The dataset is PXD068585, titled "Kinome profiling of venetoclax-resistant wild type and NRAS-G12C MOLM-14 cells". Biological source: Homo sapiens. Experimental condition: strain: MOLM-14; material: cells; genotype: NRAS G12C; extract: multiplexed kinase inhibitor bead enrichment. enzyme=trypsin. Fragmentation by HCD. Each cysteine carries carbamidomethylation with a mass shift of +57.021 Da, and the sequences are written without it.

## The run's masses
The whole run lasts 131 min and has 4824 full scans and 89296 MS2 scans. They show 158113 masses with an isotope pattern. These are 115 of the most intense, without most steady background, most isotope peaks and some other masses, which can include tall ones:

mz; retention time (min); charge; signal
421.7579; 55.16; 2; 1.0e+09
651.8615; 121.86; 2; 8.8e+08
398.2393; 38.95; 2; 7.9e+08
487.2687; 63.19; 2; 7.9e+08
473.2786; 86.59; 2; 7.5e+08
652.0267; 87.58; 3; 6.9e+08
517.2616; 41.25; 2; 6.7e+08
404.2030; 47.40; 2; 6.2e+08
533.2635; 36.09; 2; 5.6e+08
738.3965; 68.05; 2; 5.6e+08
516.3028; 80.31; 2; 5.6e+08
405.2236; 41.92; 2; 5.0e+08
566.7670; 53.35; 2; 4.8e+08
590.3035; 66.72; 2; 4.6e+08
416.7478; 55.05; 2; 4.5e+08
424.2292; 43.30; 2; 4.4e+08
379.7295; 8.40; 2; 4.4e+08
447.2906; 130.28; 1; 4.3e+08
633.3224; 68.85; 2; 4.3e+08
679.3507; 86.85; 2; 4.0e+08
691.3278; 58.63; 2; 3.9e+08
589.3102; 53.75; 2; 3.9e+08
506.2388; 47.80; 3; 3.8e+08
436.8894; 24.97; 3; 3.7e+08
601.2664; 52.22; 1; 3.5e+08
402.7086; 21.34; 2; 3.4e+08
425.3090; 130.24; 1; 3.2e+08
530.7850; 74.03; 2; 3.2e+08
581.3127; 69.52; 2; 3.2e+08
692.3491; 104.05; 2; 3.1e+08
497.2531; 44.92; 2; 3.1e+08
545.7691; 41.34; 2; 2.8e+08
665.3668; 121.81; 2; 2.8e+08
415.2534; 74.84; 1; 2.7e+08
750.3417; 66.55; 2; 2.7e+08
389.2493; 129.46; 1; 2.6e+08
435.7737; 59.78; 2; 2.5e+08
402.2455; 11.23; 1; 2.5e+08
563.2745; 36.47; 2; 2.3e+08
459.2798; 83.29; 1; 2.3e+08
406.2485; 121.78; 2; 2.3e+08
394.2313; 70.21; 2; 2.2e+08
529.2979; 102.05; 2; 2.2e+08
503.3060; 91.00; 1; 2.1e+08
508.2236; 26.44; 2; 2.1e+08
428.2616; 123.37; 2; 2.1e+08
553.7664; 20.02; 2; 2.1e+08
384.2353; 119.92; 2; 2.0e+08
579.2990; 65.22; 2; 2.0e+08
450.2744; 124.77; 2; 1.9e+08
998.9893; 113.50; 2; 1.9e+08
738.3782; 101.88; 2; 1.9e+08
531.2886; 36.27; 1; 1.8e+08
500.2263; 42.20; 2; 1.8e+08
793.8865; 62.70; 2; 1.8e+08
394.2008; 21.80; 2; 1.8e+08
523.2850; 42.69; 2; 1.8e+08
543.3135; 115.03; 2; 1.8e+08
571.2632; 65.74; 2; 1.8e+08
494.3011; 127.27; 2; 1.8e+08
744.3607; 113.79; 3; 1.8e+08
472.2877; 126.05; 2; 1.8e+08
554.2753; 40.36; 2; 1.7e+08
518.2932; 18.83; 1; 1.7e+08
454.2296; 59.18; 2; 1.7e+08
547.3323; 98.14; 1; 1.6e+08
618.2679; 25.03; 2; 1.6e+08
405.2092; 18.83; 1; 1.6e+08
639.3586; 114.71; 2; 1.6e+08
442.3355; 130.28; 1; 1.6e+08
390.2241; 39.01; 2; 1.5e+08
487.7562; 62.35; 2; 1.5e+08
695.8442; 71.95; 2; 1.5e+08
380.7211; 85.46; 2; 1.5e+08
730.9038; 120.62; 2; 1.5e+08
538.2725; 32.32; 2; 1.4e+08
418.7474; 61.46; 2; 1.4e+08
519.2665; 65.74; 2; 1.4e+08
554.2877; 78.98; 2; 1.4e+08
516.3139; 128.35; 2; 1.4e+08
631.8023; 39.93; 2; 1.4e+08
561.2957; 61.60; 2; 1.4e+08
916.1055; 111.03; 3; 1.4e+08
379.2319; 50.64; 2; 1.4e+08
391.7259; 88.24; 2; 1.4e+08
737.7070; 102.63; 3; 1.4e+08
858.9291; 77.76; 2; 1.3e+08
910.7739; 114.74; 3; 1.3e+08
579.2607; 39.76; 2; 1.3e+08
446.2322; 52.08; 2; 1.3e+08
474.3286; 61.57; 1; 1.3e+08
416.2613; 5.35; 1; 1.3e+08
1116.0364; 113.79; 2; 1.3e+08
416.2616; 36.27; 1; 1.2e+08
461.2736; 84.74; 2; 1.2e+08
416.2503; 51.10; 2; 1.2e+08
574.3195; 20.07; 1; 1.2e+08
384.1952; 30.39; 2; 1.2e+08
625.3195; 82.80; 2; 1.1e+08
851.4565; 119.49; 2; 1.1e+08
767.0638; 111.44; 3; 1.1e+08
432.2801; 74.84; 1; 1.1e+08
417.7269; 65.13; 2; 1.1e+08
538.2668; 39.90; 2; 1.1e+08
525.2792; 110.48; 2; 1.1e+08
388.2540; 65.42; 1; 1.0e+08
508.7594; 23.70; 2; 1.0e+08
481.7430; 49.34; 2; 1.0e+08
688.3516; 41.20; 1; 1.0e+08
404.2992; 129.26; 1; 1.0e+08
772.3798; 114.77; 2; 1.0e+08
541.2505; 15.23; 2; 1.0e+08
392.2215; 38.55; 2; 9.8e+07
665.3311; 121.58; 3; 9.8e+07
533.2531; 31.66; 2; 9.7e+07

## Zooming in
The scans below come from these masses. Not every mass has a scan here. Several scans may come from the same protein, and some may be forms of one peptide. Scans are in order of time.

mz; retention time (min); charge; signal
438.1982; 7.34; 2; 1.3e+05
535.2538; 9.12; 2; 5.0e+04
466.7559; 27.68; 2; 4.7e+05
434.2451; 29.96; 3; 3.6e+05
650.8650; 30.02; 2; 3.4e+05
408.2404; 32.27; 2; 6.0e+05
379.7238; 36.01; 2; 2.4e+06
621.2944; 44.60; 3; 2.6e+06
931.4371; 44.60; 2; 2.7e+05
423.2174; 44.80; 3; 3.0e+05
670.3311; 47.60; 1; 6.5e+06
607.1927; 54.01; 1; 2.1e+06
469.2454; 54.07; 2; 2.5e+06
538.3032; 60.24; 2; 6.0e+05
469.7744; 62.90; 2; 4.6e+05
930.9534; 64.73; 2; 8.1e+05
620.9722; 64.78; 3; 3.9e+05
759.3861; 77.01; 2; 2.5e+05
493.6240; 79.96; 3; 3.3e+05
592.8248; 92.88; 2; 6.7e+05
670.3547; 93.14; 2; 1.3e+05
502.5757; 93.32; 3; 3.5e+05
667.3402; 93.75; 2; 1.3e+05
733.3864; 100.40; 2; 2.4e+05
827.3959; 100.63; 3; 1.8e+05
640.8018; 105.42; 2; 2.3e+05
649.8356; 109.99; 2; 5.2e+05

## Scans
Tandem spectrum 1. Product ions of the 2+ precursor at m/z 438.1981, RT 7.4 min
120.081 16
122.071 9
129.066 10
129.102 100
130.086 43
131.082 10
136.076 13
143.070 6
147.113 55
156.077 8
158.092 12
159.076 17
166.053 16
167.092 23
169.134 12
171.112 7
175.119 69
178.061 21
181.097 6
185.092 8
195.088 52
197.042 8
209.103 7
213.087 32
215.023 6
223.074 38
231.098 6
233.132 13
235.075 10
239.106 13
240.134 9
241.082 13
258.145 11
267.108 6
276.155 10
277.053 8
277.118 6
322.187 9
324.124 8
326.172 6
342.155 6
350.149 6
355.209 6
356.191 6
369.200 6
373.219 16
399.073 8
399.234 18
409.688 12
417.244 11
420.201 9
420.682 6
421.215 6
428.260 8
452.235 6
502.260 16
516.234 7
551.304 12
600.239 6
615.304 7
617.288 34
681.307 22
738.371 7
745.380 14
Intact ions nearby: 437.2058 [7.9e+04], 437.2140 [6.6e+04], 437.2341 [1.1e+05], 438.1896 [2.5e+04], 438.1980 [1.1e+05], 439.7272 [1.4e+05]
Explained peaks: 147.11 y1 +K, 276.16 y2 +E, 681.31 y5 +FEE, 409.69 y6++ +H, 195.09 b2 +GH, 342.16 b3 +F, 600.24 b5 +EE, 129.10 y1-H2O, 130.09 y1-NH3, 258.15 y2-H2O, 516.23 y4-H2O, 167.09 a2, 120.08 imm F
Rank 1: GHFEEEK, confident

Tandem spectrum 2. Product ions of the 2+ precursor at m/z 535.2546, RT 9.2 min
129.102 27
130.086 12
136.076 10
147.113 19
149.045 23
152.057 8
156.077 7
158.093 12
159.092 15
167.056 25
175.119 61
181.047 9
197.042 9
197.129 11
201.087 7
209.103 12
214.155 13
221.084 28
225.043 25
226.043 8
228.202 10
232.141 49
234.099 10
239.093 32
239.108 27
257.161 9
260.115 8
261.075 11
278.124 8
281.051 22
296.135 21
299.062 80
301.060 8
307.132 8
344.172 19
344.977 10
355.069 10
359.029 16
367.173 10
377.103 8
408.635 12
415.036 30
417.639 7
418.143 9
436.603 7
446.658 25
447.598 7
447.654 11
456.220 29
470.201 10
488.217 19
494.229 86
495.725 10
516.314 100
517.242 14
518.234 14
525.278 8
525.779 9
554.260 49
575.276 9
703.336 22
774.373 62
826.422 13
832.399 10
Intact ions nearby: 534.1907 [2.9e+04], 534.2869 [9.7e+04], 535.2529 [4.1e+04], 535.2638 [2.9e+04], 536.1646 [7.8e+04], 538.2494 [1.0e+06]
Explained peaks: 175.12 y1 +R, 232.14 y2 +G, 575.28 y5 +VED, 703.34 y6 +Q, 774.37 y7 +A, 456.22 y8++ +H, 296.14 b3 +GTH, 367.17 b4 +A, 158.09 y1-NH3, 278.12 b3-H2O
Rank 1: GTHAQVEDGR, confident

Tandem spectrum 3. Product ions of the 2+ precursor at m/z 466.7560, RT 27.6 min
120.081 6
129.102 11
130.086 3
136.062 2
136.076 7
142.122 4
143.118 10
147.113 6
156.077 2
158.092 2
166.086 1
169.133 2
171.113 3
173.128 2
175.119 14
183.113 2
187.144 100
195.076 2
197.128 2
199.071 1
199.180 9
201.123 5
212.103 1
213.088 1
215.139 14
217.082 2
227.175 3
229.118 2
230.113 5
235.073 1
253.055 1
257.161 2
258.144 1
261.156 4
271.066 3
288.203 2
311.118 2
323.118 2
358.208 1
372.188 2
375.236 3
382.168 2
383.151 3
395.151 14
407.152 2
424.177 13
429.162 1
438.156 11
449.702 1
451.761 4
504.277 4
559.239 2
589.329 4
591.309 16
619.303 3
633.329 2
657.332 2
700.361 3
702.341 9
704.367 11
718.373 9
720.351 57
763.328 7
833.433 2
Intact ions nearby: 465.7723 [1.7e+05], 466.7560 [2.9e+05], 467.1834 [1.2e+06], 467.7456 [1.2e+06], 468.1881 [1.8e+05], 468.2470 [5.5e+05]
Explained peaks: 147.11 y1 +K, 261.16 y2 +N, 589.33 y5 +SLQ, 718.37 y6 +E, 215.14 b2 +TI, 129.10 y1-H2O, 130.09 y1-NH3, 372.19 y3-NH3, 700.36 y6-H2O, 197.13 b2-H2O, 187.14 a2
Rank 1: TIESLQNK, confident

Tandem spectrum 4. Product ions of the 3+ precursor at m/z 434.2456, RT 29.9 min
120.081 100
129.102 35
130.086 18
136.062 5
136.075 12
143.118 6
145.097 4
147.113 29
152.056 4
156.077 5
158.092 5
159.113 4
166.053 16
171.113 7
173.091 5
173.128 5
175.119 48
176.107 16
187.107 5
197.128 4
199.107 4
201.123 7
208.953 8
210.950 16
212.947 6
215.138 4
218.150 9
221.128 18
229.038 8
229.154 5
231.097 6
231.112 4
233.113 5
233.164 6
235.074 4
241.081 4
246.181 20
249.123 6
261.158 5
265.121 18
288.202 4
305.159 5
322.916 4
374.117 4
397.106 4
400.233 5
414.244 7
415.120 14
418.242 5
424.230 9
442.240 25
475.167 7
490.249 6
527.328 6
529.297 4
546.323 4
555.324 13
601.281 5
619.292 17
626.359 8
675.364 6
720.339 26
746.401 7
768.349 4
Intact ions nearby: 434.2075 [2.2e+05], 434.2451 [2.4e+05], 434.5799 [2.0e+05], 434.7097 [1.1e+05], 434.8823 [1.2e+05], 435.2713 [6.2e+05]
Explained peaks: 147.11 y1 +K, 218.15 y2 +A, 159.11 y3++ +V, 546.32 y5 +QT, 675.36 y6 +E, 746.40 y7 +A, 442.24 b4, 555.32 b5 +I, 626.36 b6 +A, 129.10 y1-H2O, 130.09 y1-NH3, 201.12 y2-NH3, 529.30 y5-NH3, 424.23 b4-H2O, 414.24 a4, 527.33 a5
Rank 1: RPSTIAEQTVAK, confident

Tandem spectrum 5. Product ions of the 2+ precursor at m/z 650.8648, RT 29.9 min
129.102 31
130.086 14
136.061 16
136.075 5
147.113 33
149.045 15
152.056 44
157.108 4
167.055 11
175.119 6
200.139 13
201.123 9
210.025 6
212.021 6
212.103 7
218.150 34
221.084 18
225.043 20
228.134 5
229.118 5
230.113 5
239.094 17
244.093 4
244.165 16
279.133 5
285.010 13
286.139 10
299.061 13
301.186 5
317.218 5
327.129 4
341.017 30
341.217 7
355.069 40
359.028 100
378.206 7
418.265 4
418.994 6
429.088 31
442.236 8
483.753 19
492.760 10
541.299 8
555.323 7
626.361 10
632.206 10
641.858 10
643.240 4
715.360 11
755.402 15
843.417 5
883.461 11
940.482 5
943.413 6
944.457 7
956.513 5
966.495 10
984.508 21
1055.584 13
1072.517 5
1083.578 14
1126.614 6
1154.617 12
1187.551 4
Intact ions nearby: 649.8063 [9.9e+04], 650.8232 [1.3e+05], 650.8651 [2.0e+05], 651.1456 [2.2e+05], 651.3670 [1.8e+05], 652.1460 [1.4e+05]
The same neutral mass as scan 4, in a different charge state and at about the same time. Shared peaks include that scan's b4, b5, b6, y1 and y2.
Explained peaks: 147.11 y1 +K, 218.15 y2 +A, 317.22 y3 +V, 418.27 y4 +T, 442.24 b4, 555.32 b5 +I, 626.36 b6 +A, 755.40 b7 +E, 378.21 b7++, 883.46 b8 +Q, 984.51 b9 +T, 492.76 b9++, 1083.58 b10 +V, 1154.62 b11 +A, 129.10 y1-H2O, 130.09 y1-NH3, 200.14 y2-H2O, 201.12 y2-NH3, 1126.61 y11-H2O, 966.50 b9-H2O, 483.75 b9-H2O++, 956.51 a9, 1055.58 a10, 641.86 parent-H2O++
Rank 1: RPSTIAEQTVAK, confident
Probably co-isolated: IDGATQSSPAEPK [z=2] - 229.12 b2, 244.17 y2, 286.14 b3, 541.30 y5, 715.36 y7, 843.42 y8, 1187.55 y12

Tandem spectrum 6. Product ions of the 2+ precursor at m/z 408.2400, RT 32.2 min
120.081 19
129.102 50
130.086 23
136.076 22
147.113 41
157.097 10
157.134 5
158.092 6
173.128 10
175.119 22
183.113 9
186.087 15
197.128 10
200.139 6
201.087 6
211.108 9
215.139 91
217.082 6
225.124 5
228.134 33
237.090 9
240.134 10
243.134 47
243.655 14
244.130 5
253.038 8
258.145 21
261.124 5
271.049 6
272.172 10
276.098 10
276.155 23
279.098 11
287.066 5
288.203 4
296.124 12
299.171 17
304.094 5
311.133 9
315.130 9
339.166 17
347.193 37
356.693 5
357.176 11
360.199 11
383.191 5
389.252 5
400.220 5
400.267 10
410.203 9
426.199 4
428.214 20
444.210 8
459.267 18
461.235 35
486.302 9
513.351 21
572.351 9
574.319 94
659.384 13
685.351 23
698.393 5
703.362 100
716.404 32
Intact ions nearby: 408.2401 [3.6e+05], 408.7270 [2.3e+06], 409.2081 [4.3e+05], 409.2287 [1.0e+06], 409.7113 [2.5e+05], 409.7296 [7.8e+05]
Explained peaks: 175.12 y1 +R, 360.20 y3 +NA, 459.27 y4 +V, 572.35 y5 +L, 659.38 y6 +S, 716.40 y7 +G, 157.10 b2 +VG, 244.13 b3 +S, 158.09 y1-NH3, 698.39 y7-H2O, 129.10 a2
Rank 1: VGSLVNAR, confident

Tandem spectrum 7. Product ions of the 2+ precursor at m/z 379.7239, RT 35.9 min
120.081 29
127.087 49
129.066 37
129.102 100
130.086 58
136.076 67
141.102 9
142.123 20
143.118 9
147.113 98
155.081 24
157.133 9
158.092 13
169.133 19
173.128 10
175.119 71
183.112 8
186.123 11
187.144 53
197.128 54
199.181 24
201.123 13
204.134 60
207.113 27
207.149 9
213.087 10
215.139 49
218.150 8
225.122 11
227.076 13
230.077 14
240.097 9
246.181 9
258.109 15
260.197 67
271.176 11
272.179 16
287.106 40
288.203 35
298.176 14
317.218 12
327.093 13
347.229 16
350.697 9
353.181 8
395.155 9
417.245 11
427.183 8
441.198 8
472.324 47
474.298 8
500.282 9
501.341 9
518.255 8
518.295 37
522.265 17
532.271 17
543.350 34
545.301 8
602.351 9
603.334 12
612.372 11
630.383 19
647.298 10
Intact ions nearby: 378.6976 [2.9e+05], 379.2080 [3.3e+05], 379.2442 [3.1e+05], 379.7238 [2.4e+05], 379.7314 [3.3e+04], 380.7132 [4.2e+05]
Explained peaks: 147.11 y1 +K, 260.20 y2 +L, 317.22 y3 +G, 501.34 y5 +LA, 630.38 y6 +E, 258.11 b2 +QE, 129.10 y1-H2O, 130.09 y1-NH3, 612.37 y6-H2O, 240.10 b2-H2O, 353.18 b3-H2O
Rank 1: QELAGLK, confident

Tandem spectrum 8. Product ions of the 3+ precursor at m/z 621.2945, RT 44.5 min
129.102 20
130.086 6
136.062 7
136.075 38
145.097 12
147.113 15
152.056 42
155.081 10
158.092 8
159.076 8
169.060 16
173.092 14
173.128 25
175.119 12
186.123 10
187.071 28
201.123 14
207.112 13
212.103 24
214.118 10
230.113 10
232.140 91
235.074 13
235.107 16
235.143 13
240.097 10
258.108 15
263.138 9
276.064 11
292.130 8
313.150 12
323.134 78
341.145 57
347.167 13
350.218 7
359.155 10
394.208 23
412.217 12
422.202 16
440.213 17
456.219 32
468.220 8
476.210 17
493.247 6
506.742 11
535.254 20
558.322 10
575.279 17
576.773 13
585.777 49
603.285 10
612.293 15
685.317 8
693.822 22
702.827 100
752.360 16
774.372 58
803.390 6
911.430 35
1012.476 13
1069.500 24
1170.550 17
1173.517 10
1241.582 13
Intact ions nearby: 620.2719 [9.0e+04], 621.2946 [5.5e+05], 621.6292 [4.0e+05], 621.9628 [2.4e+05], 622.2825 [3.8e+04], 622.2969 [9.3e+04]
Against scan 2, this peptide measures about 792.37 Da heavier. Recurring here: that scan's y1, y2, y5, y7 and y8++.
Explained peaks: 175.12 y1 +R, 232.14 y2 +G, 347.17 y3 +D, 476.21 y4 +E, 575.28 y5 +V, 774.37 y7 +AQ, 911.43 y8 +H, 456.22 y8++, 1012.48 y9 +T, 506.74 y9++, 1069.50 y10 +G, 535.25 y10++, 1170.55 y11 +T, 585.78 y11++, 1241.58 y12 +A, 702.83 y13++ +Y, 752.36 y14++ +V, 187.07 b2 +EG, 258.11 b3 +A, 359.16 b4 +T, 158.09 y1-NH3, 576.77 y11-H2O++, 612.29 y12-H2O++, 693.82 y13-H2O++, 169.06 b2-H2O, 240.10 b3-H2O, 341.15 b4-H2O, 440.21 b5-H2O, 159.08 a2, 230.11 a3, 145.10 int(AT-CO), 155.08 int(AT-H2O), 173.09 int(AT), 173.13 int(TV-CO), 201.12 int(TV), 207.11 int(YA-CO), 235.11 int(YA), 235.14 int(VY-CO), 263.14 int(VY), 136.08 imm Y
Rank 1: EGATVYATGTHAQVEDGR, confident

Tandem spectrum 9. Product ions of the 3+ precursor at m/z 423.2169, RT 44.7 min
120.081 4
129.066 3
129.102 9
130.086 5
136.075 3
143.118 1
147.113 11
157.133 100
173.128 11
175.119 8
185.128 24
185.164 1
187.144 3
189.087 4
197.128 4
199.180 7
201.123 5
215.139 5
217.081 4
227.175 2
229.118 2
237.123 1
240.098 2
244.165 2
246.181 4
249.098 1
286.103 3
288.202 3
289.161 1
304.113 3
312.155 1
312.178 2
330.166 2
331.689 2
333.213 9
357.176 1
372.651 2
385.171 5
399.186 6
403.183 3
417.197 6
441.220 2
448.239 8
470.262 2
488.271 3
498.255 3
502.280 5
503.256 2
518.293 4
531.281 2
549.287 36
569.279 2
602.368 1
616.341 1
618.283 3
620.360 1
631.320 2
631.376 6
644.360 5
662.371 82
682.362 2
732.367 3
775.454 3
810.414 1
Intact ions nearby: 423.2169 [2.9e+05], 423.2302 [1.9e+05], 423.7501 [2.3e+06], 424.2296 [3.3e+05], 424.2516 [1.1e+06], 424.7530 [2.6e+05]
Explained peaks: 175.12 y1 +R, 312.18 y2 +H, 441.22 y3 +E, 569.28 y4 +Q, 682.36 y5 +L, 810.41 y6 +Q, 201.12 b2 +SL, 330.17 b3 +E, 312.16 b3-H2O, 173.13 a2
Rank 1: SLEQQLQEHR, fairly confident

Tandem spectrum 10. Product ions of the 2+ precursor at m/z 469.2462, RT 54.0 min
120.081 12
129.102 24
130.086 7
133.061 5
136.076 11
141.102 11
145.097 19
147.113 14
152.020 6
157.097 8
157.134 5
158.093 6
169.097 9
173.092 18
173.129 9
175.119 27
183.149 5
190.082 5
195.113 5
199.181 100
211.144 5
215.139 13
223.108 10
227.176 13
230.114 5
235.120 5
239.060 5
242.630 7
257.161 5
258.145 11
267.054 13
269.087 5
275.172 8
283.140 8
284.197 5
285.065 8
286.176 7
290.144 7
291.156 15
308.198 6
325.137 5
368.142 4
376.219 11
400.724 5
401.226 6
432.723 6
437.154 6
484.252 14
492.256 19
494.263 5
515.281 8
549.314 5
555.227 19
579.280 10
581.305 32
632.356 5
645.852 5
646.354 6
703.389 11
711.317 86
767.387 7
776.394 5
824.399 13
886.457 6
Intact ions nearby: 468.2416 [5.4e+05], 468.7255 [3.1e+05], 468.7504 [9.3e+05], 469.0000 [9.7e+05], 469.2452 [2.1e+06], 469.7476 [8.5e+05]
Explained peaks: 147.11 y1 +K, 711.32 y5, 824.40 y6 +I, 227.18 b2 +II, 129.10 y1-H2O, 130.09 y1-NH3, 199.18 a2
Rank 1: IICKEM[+15.9949]K, fairly confident

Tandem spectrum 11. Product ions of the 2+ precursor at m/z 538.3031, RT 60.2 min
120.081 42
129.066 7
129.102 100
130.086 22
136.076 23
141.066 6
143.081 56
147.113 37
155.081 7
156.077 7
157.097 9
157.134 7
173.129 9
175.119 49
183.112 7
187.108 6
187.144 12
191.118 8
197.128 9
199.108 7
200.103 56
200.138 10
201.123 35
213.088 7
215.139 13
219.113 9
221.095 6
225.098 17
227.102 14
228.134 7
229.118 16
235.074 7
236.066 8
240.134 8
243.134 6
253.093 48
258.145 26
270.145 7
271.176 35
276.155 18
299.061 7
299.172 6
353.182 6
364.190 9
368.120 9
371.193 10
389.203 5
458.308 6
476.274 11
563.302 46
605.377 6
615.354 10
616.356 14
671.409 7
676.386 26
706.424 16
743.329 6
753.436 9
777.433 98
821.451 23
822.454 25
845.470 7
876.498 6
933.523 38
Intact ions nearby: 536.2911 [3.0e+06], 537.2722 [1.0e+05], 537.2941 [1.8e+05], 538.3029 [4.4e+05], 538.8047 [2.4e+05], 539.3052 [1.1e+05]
Explained peaks: 147.11 y1 +K, 276.16 y2 +E, 476.27 y4 +SI, 563.30 y5 +S, 676.39 y6 +I, 777.43 y7 +T, 876.50 y8 +V, 933.52 y9 +G, 143.08 b2 +AA, 200.10 b3 +G, 299.17 b4 +V, 129.10 y1-H2O, 130.09 y1-NH3, 258.15 y2-H2O, 271.18 a4, 228.13 int(AGV), 389.20 int(TISS)
Rank 1: AAGVTISSIEK, confident

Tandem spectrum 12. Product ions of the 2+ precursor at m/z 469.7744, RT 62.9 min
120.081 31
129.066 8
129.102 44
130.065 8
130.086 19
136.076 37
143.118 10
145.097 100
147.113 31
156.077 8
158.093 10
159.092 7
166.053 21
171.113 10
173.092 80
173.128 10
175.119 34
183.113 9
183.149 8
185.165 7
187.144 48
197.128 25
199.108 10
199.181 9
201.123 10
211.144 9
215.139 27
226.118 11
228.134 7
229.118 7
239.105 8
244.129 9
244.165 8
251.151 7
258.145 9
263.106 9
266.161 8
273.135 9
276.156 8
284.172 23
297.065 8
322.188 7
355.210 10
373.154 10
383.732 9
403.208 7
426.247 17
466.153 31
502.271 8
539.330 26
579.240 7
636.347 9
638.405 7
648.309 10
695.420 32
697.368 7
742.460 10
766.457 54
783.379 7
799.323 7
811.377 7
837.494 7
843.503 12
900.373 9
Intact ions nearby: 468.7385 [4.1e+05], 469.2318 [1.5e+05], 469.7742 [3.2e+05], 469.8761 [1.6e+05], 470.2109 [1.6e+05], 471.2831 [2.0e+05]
Explained peaks: 147.11 y1 +K, 284.17 y2 +H, 355.21 y3 +A, 426.25 y4 +A, 539.33 y5 +L, 695.42 y7 +GV, 766.46 y8 +A, 383.73 y8++, 837.49 y9 +A, 173.09 b2 +TA, 244.13 b3 +A, 129.10 y1-H2O, 130.09 y1-NH3, 266.16 y2-H2O, 226.12 b3-H2O, 145.10 a2, 129.07 int(AG), 228.13 int(AGV)
Rank 1: TAAGVLAAHK, confident

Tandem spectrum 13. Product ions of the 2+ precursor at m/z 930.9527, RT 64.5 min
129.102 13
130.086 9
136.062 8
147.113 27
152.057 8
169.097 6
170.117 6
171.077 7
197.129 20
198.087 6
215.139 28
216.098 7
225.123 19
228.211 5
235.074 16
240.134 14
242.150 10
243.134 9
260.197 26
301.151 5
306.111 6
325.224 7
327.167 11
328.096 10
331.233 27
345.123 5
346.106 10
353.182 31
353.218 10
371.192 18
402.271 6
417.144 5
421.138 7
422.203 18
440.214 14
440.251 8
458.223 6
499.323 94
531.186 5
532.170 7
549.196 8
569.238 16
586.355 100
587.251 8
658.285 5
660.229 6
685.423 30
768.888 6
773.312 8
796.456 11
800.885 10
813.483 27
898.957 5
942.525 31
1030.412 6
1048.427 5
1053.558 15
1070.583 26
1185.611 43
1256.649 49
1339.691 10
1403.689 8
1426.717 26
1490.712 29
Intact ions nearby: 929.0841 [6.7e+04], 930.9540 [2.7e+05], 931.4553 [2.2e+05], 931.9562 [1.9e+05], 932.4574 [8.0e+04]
Explained peaks: 147.11 y1 +K, 260.20 y2 +I, 331.23 y3 +A, 402.27 y4 +A, 499.32 y5 +P, 586.36 y6 +S, 685.42 y7 +V, 813.48 y8 +Q, 942.53 y9 +E, 1070.58 y10 +Q, 1185.61 y11 +D, 1256.65 y12 +A, 1403.69 y13 +M[+15.9949], 1490.71 y14 +S, 243.13 b2 +EL, 371.19 b3 +Q, 458.22 b4 +S, 1048.43 b9, 129.10 y1-H2O, 130.09 y1-NH3, 796.46 y8-NH3, 1053.56 y10-NH3, 1339.69 y13-CH4SO, 1426.72 y14-CH4SO, 800.89 y15-H2O++, 225.12 b2-H2O, 353.18 b3-H2O, 440.21 b4-H2O, 587.25 b5-H2O, 658.29 b6-H2O, 773.31 b7-H2O, 1030.41 b9-H2O, 215.14 a2, 898.96 parent-CH4SO++, 169.10 int(PA), 198.09 int(QS-H2O), 216.10 int(QS), 235.07 int(SM[+15.9949]), 240.13 int(PAA), 242.15 int(LQ), 306.11 int(SM[+15.9949]A), 327.17 int(SPAA), 353.22 int(PAAI), 421.14 int(SM[+15.9949]AD)
Rank 1: ELQSM[+15.9949]ADQEQVSPAAIK, confident

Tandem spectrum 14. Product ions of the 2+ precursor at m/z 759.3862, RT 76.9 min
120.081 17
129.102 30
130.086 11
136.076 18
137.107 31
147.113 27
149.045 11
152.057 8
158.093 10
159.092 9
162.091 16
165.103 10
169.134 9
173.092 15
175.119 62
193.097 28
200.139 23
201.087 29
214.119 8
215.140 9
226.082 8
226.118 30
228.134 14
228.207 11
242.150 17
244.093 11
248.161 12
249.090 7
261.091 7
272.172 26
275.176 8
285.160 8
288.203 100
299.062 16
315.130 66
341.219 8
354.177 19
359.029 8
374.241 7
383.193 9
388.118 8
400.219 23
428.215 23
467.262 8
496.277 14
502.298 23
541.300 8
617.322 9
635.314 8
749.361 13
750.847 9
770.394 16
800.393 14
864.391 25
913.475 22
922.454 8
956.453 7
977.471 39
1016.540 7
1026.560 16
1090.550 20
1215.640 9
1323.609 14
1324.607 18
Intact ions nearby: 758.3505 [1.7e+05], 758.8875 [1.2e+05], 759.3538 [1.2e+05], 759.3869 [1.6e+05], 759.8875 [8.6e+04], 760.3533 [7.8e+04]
Explained peaks: 147.11 y1 +K, 374.24 y3 +NI, 635.31 y5 +NM[+15.9949], 749.36 y6 +N, 864.39 y7 +D, 977.47 y8 +L, 1090.55 y9 +L, 201.09 b2 +AE, 315.13 b3 +N, 428.22 b4 +L, 541.30 b5 +L, 129.10 y1-H2O, 130.09 y1-NH3, 800.39 y7-CH4SO, 913.48 y8-CH4SO, 1026.56 y9-CH4SO, 173.09 a2, 400.22 a4, 341.22 int(NLL)
Rank 1: AENLLLDNNM[+15.9949]NIK, confident

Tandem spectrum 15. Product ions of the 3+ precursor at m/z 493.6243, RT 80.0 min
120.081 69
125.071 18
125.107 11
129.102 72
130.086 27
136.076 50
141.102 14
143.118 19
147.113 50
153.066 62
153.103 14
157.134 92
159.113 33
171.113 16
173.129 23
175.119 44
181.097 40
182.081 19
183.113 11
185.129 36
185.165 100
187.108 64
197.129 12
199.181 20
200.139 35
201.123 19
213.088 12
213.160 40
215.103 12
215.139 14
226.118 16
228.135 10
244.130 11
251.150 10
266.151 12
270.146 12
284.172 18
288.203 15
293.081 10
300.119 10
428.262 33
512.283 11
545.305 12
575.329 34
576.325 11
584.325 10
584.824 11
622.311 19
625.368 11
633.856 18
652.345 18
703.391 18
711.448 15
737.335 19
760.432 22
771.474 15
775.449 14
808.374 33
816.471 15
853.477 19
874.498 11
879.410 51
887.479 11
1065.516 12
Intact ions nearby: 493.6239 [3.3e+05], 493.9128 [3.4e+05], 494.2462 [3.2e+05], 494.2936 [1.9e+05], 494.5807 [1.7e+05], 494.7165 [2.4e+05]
Explained peaks: 147.11 y1 +K, 284.17 y2 +H, 512.28 y4 +DL, 625.37 y5 +L, 853.48 y7 +DL, 584.33 y10++ +ADK, 633.86 y11++ +V, 213.16 b2 +VL, 129.10 y1-H2O, 130.09 y1-NH3, 185.17 a2, 584.82 y10++ 13C
Rank 1: VLVADKDLLDLHK, confident
Probably co-isolated: ALETSVAADFYHR [z=3] - 175.12 y1, 185.13 b2, 622.31 y4, 737.34 y5, 808.37 y6, 879.41 y7, 1065.52 y9

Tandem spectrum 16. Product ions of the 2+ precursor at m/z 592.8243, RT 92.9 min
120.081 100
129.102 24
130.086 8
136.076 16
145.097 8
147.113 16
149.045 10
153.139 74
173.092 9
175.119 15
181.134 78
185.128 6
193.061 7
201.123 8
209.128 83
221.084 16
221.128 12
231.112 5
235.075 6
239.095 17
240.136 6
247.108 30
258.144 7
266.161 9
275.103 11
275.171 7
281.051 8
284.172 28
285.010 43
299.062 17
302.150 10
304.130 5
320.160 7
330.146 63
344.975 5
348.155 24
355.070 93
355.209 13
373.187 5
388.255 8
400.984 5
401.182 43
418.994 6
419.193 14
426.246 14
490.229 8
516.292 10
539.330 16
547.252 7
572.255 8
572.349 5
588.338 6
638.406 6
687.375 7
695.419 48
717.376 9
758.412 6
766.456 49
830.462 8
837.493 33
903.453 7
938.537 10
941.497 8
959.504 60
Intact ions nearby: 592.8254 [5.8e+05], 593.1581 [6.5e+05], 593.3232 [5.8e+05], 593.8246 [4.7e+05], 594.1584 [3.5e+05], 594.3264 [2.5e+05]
Against scan 12, the neutral mass is about 246.10 Da heavier. Shared peaks include scan 12's y1, y2, y3, y4, y5, y7, y8 and y9. Shifted by that mass: that scan's b2 to 419.19 (b4 here), b3 to 490.23 (b5 here).
Explained peaks: 147.11 y1 +K, 284.17 y2 +H, 355.21 y3 +A, 426.25 y4 +A, 539.33 y5 +L, 695.42 y7 +GV, 766.46 y8 +A, 837.49 y9 +A, 938.54 y10 +T, 247.11 b2 +[+42.0106]-GF, 348.16 b3 +T, 419.19 b4 +A, 490.23 b5 +A, 547.25 b6 +G, 129.10 y1-H2O, 130.09 y1-NH3, 266.16 y2-H2O, 330.15 b3-H2O, 401.18 b4-H2O, 320.16 a3, 145.10 int(TA-CO), 173.09 int(TA), 185.13 int(LA), 120.08 imm F
Rank 1: [+42.0106]-GFTAAGVLAAHK, fairly confident

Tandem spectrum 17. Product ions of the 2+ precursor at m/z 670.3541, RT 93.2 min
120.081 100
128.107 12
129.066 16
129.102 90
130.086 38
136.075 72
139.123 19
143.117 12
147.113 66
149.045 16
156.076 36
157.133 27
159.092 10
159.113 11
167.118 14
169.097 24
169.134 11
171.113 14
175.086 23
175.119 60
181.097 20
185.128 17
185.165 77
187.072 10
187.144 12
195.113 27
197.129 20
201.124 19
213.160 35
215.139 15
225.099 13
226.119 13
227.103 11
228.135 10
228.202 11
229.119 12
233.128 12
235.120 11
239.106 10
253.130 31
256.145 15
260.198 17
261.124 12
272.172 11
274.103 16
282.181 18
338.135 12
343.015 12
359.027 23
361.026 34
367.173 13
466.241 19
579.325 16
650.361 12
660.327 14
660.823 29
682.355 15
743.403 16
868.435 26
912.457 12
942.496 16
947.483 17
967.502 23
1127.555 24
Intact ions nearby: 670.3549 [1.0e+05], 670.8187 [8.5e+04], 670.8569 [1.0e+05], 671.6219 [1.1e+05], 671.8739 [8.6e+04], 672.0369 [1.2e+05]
Explained peaks: 156.08 y1 +H, 253.13 y2 +P, 367.17 y3 +N, 466.24 y4 +V, 579.33 y5 +I, 1127.56 y10, 213.16 b2 +VL, 235.12 y2-H2O, 282.18 b3-H2O, 185.17 a2, 274.10 int(SGE), 120.08 imm F
Rank 1: VLSGEFQIVNPH, confident

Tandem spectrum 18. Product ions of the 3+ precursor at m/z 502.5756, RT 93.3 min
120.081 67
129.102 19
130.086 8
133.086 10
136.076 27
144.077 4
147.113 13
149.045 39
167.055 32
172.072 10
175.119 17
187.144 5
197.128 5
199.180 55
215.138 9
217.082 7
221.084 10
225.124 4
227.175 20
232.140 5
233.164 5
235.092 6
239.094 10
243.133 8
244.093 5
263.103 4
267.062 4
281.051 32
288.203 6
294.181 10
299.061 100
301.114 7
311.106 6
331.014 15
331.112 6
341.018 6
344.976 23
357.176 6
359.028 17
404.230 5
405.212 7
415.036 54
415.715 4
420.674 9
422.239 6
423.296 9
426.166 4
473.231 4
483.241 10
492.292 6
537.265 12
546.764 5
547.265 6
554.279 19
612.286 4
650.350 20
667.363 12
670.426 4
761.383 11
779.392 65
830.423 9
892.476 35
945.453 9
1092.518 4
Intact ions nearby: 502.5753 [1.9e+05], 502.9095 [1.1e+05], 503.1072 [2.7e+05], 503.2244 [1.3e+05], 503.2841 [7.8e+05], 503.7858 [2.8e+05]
Explained peaks: 175.12 y1 +R, 232.14 y2 +G, 483.24 y4 +NH, 554.28 y5 +A, 667.36 y6 +L, 830.42 y7 +Y, 415.72 y7++, 945.45 y8 +D, 473.23 y8++, 1092.52 y9 +F, 546.76 y9++, 172.07 b2 +NG, 301.11 b3 +E, 144.08 a2, 426.17 int(FDY), 120.08 imm F, 136.08 imm Y, 547.27 y9++ 13C
Rank 1: NGEIFDYLANHGR, confident

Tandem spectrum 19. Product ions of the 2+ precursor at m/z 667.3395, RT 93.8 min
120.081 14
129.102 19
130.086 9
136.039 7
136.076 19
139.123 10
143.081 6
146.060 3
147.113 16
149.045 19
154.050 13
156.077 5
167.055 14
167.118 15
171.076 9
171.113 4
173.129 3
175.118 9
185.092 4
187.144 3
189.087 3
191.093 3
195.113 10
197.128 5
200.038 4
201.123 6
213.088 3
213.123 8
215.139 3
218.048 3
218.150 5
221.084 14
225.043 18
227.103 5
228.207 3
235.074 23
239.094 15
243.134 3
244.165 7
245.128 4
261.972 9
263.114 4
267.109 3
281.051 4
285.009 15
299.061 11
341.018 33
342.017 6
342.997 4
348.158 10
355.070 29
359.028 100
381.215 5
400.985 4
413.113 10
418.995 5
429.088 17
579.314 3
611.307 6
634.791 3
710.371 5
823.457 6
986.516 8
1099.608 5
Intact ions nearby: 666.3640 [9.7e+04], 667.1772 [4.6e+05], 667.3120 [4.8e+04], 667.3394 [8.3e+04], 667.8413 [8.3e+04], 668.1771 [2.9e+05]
Explained peaks: 147.11 y1 +K, 218.15 y2 +A, 381.22 y3 +Y, 611.31 y5 +TE, 710.37 y6 +V, 823.46 y7 +L, 986.52 y8 +Y, 1099.61 y9 +L, 235.07 b2 +SM[+15.9949], 348.16 b3 +L, 129.10 y1-H2O, 130.09 y1-NH3, 201.12 y2-NH3, 171.08 b2-CH4SO, 136.08 imm Y
Rank 1: SM[+15.9949]LYLVTEYAK, confident

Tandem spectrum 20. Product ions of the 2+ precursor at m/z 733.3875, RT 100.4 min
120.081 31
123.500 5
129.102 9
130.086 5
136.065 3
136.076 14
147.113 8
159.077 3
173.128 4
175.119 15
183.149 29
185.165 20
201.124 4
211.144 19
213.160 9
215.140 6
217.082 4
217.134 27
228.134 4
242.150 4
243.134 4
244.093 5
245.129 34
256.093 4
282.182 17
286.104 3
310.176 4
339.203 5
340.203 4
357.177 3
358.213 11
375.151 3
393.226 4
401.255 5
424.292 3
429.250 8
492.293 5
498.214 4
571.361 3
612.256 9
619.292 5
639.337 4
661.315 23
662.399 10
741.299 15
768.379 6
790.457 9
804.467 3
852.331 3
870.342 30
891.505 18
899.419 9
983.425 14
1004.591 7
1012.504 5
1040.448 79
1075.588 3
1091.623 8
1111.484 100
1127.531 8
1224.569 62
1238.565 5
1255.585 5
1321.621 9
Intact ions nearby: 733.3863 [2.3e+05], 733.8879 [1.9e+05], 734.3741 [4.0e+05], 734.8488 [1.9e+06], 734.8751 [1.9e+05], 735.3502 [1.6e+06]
Explained peaks: 175.12 y1 +R, 393.23 y3 +AF, 492.29 y4 +V, 662.40 y6 +GI, 790.46 y7 +Q, 891.51 y8 +T, 1004.59 y9 +L, 1091.62 y10 +S, 159.08 b2 +AS, 375.15 b4 +DT, 256.09 b3-H2O, 120.08 imm F
Rank 1: ASDTSLTQGIVAFR, fairly confident

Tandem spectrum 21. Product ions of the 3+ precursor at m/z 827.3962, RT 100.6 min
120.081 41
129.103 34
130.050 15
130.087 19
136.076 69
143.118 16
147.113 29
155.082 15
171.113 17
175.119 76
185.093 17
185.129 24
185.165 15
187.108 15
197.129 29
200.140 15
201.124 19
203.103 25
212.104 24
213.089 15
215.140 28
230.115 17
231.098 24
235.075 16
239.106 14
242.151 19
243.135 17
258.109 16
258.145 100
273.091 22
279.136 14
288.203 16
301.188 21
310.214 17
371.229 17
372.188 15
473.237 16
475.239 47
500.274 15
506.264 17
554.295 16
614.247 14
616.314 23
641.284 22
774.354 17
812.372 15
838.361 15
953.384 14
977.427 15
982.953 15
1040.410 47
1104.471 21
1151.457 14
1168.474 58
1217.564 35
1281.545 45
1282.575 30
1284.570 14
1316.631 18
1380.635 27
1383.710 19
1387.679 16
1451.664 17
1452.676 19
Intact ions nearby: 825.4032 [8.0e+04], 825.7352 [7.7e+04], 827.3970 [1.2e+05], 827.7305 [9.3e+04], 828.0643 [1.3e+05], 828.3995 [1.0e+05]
Explained peaks: 175.12 y1 +R, 475.24 y3 +HY, 838.36 y6 +TM[+15.9949]D, 953.38 y7 +D, 1040.41 y8 +S, 1168.47 y9 +Q, 1281.55 y10 +L, 641.28 y10++, 1380.64 y11 +V, 1451.66 y12 +A, 812.37 y14++ +TA, 258.15 b3 +SGI, 371.23 b4 +L, 500.27 b5 +E, 774.35 y6-CH4SO, 1104.47 y9-CH4SO, 1151.46 y9-NH3, 1217.56 y10-CH4SO, 1316.63 y11-CH4SO, 212.10 int(TGA-H2O), 230.12 int(TGA), 242.15 int(AAV), 136.08 imm Y, 1452.68 y12 13C
Rank 1: SGILEQTGATAAVLQSDTM[+15.9949]DHYR, confident

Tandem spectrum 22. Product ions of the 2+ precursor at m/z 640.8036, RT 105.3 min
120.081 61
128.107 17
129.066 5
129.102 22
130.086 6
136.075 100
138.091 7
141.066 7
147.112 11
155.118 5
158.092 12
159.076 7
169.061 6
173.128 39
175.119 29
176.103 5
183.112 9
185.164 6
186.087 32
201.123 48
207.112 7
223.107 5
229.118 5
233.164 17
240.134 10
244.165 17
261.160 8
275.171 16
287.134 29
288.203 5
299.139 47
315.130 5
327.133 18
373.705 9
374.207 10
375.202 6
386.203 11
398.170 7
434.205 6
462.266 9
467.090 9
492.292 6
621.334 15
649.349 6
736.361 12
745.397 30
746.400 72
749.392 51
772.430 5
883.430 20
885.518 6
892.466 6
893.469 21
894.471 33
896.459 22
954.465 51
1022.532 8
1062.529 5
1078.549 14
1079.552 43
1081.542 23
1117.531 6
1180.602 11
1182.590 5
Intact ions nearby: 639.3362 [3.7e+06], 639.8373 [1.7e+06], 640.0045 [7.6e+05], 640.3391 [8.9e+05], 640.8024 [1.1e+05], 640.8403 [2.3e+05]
Explained peaks: 175.12 y1 +R, 492.29 y4 +AFV, 621.33 y5 +E, 736.36 y6 +D, 883.43 y7 +F, 954.47 y8 +A, 1117.53 y9 +Y, 327.13 b2 +YY, 398.17 b3 +A, 158.09 y1-NH3, 299.14 a2, 120.08 imm F, 136.08 imm Y
Rank 1: YYAFDEAFVR, confident
Probably co-isolated: VTGQFPWSSLR [z=2] - 201.12 b2, 288.20 y2, 386.20 b4, 462.27 y4, 745.40 y6, 892.47 y7

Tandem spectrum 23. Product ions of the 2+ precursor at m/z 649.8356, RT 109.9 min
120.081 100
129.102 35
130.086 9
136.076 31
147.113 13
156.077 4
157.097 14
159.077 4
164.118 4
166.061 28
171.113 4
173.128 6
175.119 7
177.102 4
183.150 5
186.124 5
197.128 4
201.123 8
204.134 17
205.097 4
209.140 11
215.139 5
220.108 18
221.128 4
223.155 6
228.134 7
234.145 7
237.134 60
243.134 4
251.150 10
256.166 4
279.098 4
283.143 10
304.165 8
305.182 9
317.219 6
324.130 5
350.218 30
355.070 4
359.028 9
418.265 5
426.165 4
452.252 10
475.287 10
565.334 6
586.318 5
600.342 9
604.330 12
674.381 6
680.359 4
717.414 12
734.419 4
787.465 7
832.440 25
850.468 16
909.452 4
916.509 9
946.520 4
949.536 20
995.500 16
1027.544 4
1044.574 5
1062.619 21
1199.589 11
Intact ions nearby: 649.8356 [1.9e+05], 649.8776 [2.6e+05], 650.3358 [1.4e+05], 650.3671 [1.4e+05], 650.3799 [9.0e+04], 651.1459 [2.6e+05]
Explained peaks: 147.11 y1 +K, 204.13 y2 +G, 317.22 y3 +L, 418.27 y4 +T, 475.29 y5 +G, 604.33 y6 +E, 717.41 y7 +I, 832.44 y8 +D, 995.50 y9 +Y, 1199.59 y11 +GF, 157.10 b2 +VG, 304.17 b3 +F, 130.09 y1-NH3, 186.12 y2-H2O, 586.32 y6-H2O, 129.10 a2, 159.08 int(GT), 171.11 int(LG), 177.10 int(GF-CO), 197.13 int(TL-H2O), 205.10 int(GF), 215.14 int(TL), 243.13 int(IE), 279.10 int(YD), 426.17 int(FYD), 120.08 imm F, 136.08 imm Y
Rank 1: VGFYDIEGTLGK, confident
Probably co-isolated: VHLVGIDIFTGK [z=2] - 237.13 b2, 305.18 y3, 350.22 b3, 452.25 y4, 565.33 y5, 680.36 y6, 734.42 b7, 850.47 y8, 949.54 y9, 1062.62 y10

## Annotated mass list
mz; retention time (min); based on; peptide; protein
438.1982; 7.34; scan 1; GHFEEEK; NUMA1
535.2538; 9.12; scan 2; GTHAQVEDGR; PYCR1
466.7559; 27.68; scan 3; TIESLQNK; SIK2
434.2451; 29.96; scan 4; RPSTIAEQTVAK; SIK2
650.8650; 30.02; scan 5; RPSTIAEQTVAK; SIK2
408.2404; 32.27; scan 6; VGSLVNAR; RINT1
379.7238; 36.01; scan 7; QELAGLK; NUMA1
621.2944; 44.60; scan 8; EGATVYATGTHAQVEDGR; PYCR1
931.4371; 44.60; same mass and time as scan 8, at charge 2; EGATVYATGTHAQVEDGR; PYCR1
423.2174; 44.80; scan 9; SLEQQLQEHR; SIK2
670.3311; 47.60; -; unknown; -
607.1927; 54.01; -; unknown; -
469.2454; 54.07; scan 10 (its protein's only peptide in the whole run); IICKEM[+15.9949]K; ZNF624 (rests on one peptide)
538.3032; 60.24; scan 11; AAGVTISSIEK; PYCR1
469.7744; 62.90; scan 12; TAAGVLAAHK; PYCR1
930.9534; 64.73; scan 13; ELQSM[+15.9949]ADQEQVSPAAIK; PYCR1
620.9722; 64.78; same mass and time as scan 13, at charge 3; ELQSM[+15.9949]ADQEQVSPAAIK; PYCR1
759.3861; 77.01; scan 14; AENLLLDNNM[+15.9949]NIK; SIK2
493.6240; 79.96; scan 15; VLVADKDLLDLHK; FIBP
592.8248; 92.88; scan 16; [+42.0106]-GFTAAGVLAAHK; PYCR1
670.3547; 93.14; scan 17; VLSGEFQIVNPH; RRM1
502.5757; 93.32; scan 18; NGEIFDYLANHGR; SIK2
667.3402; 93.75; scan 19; SM[+15.9949]LYLVTEYAK; SIK2
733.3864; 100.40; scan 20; ASDTSLTQGIVAFR; SIK2
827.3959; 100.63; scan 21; SGILEQTGATAAVLQSDTM[+15.9949]DHYR; FIBP
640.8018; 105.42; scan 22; YYAFDEAFVR; FIBP
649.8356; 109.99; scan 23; VGFYDIEGTLGK; SIK2

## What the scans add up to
- Scans 1 and 7: 2 peptides of Nuclear mitotic apparatus protein 1 (NUMA1, Q14980). These scans cover residues 455-461 and 519-525 of its 2115 residues.
- Scans 2, 8, 11, 12, 13 and 16: 6 peptides of Pyrroline-5-carboxylate reductase 1, mitochondrial (PYCR1, P32322). These scans cover residues 18-29, 96-106, 130-147 and 267-283 of its 319 residues.
- Scans 3, 4, 5, 9, 14, 18, 19, 20 and 23: 8 peptides of Serine/threonine-protein kinase SIK2 (SIK2, Q9H0K1). These scans cover residues 17-28, 90-113, 145-157, 314-321, 356-367, 586-599 and 707-716 of its 926 residues.
- Scans 15, 21 and 22: 3 peptides of Acidic fibroblast growth factor intracellular-binding protein (FIBP, O43427). These scans cover residues 39-61, 96-105 and 246-258 of its 364 residues.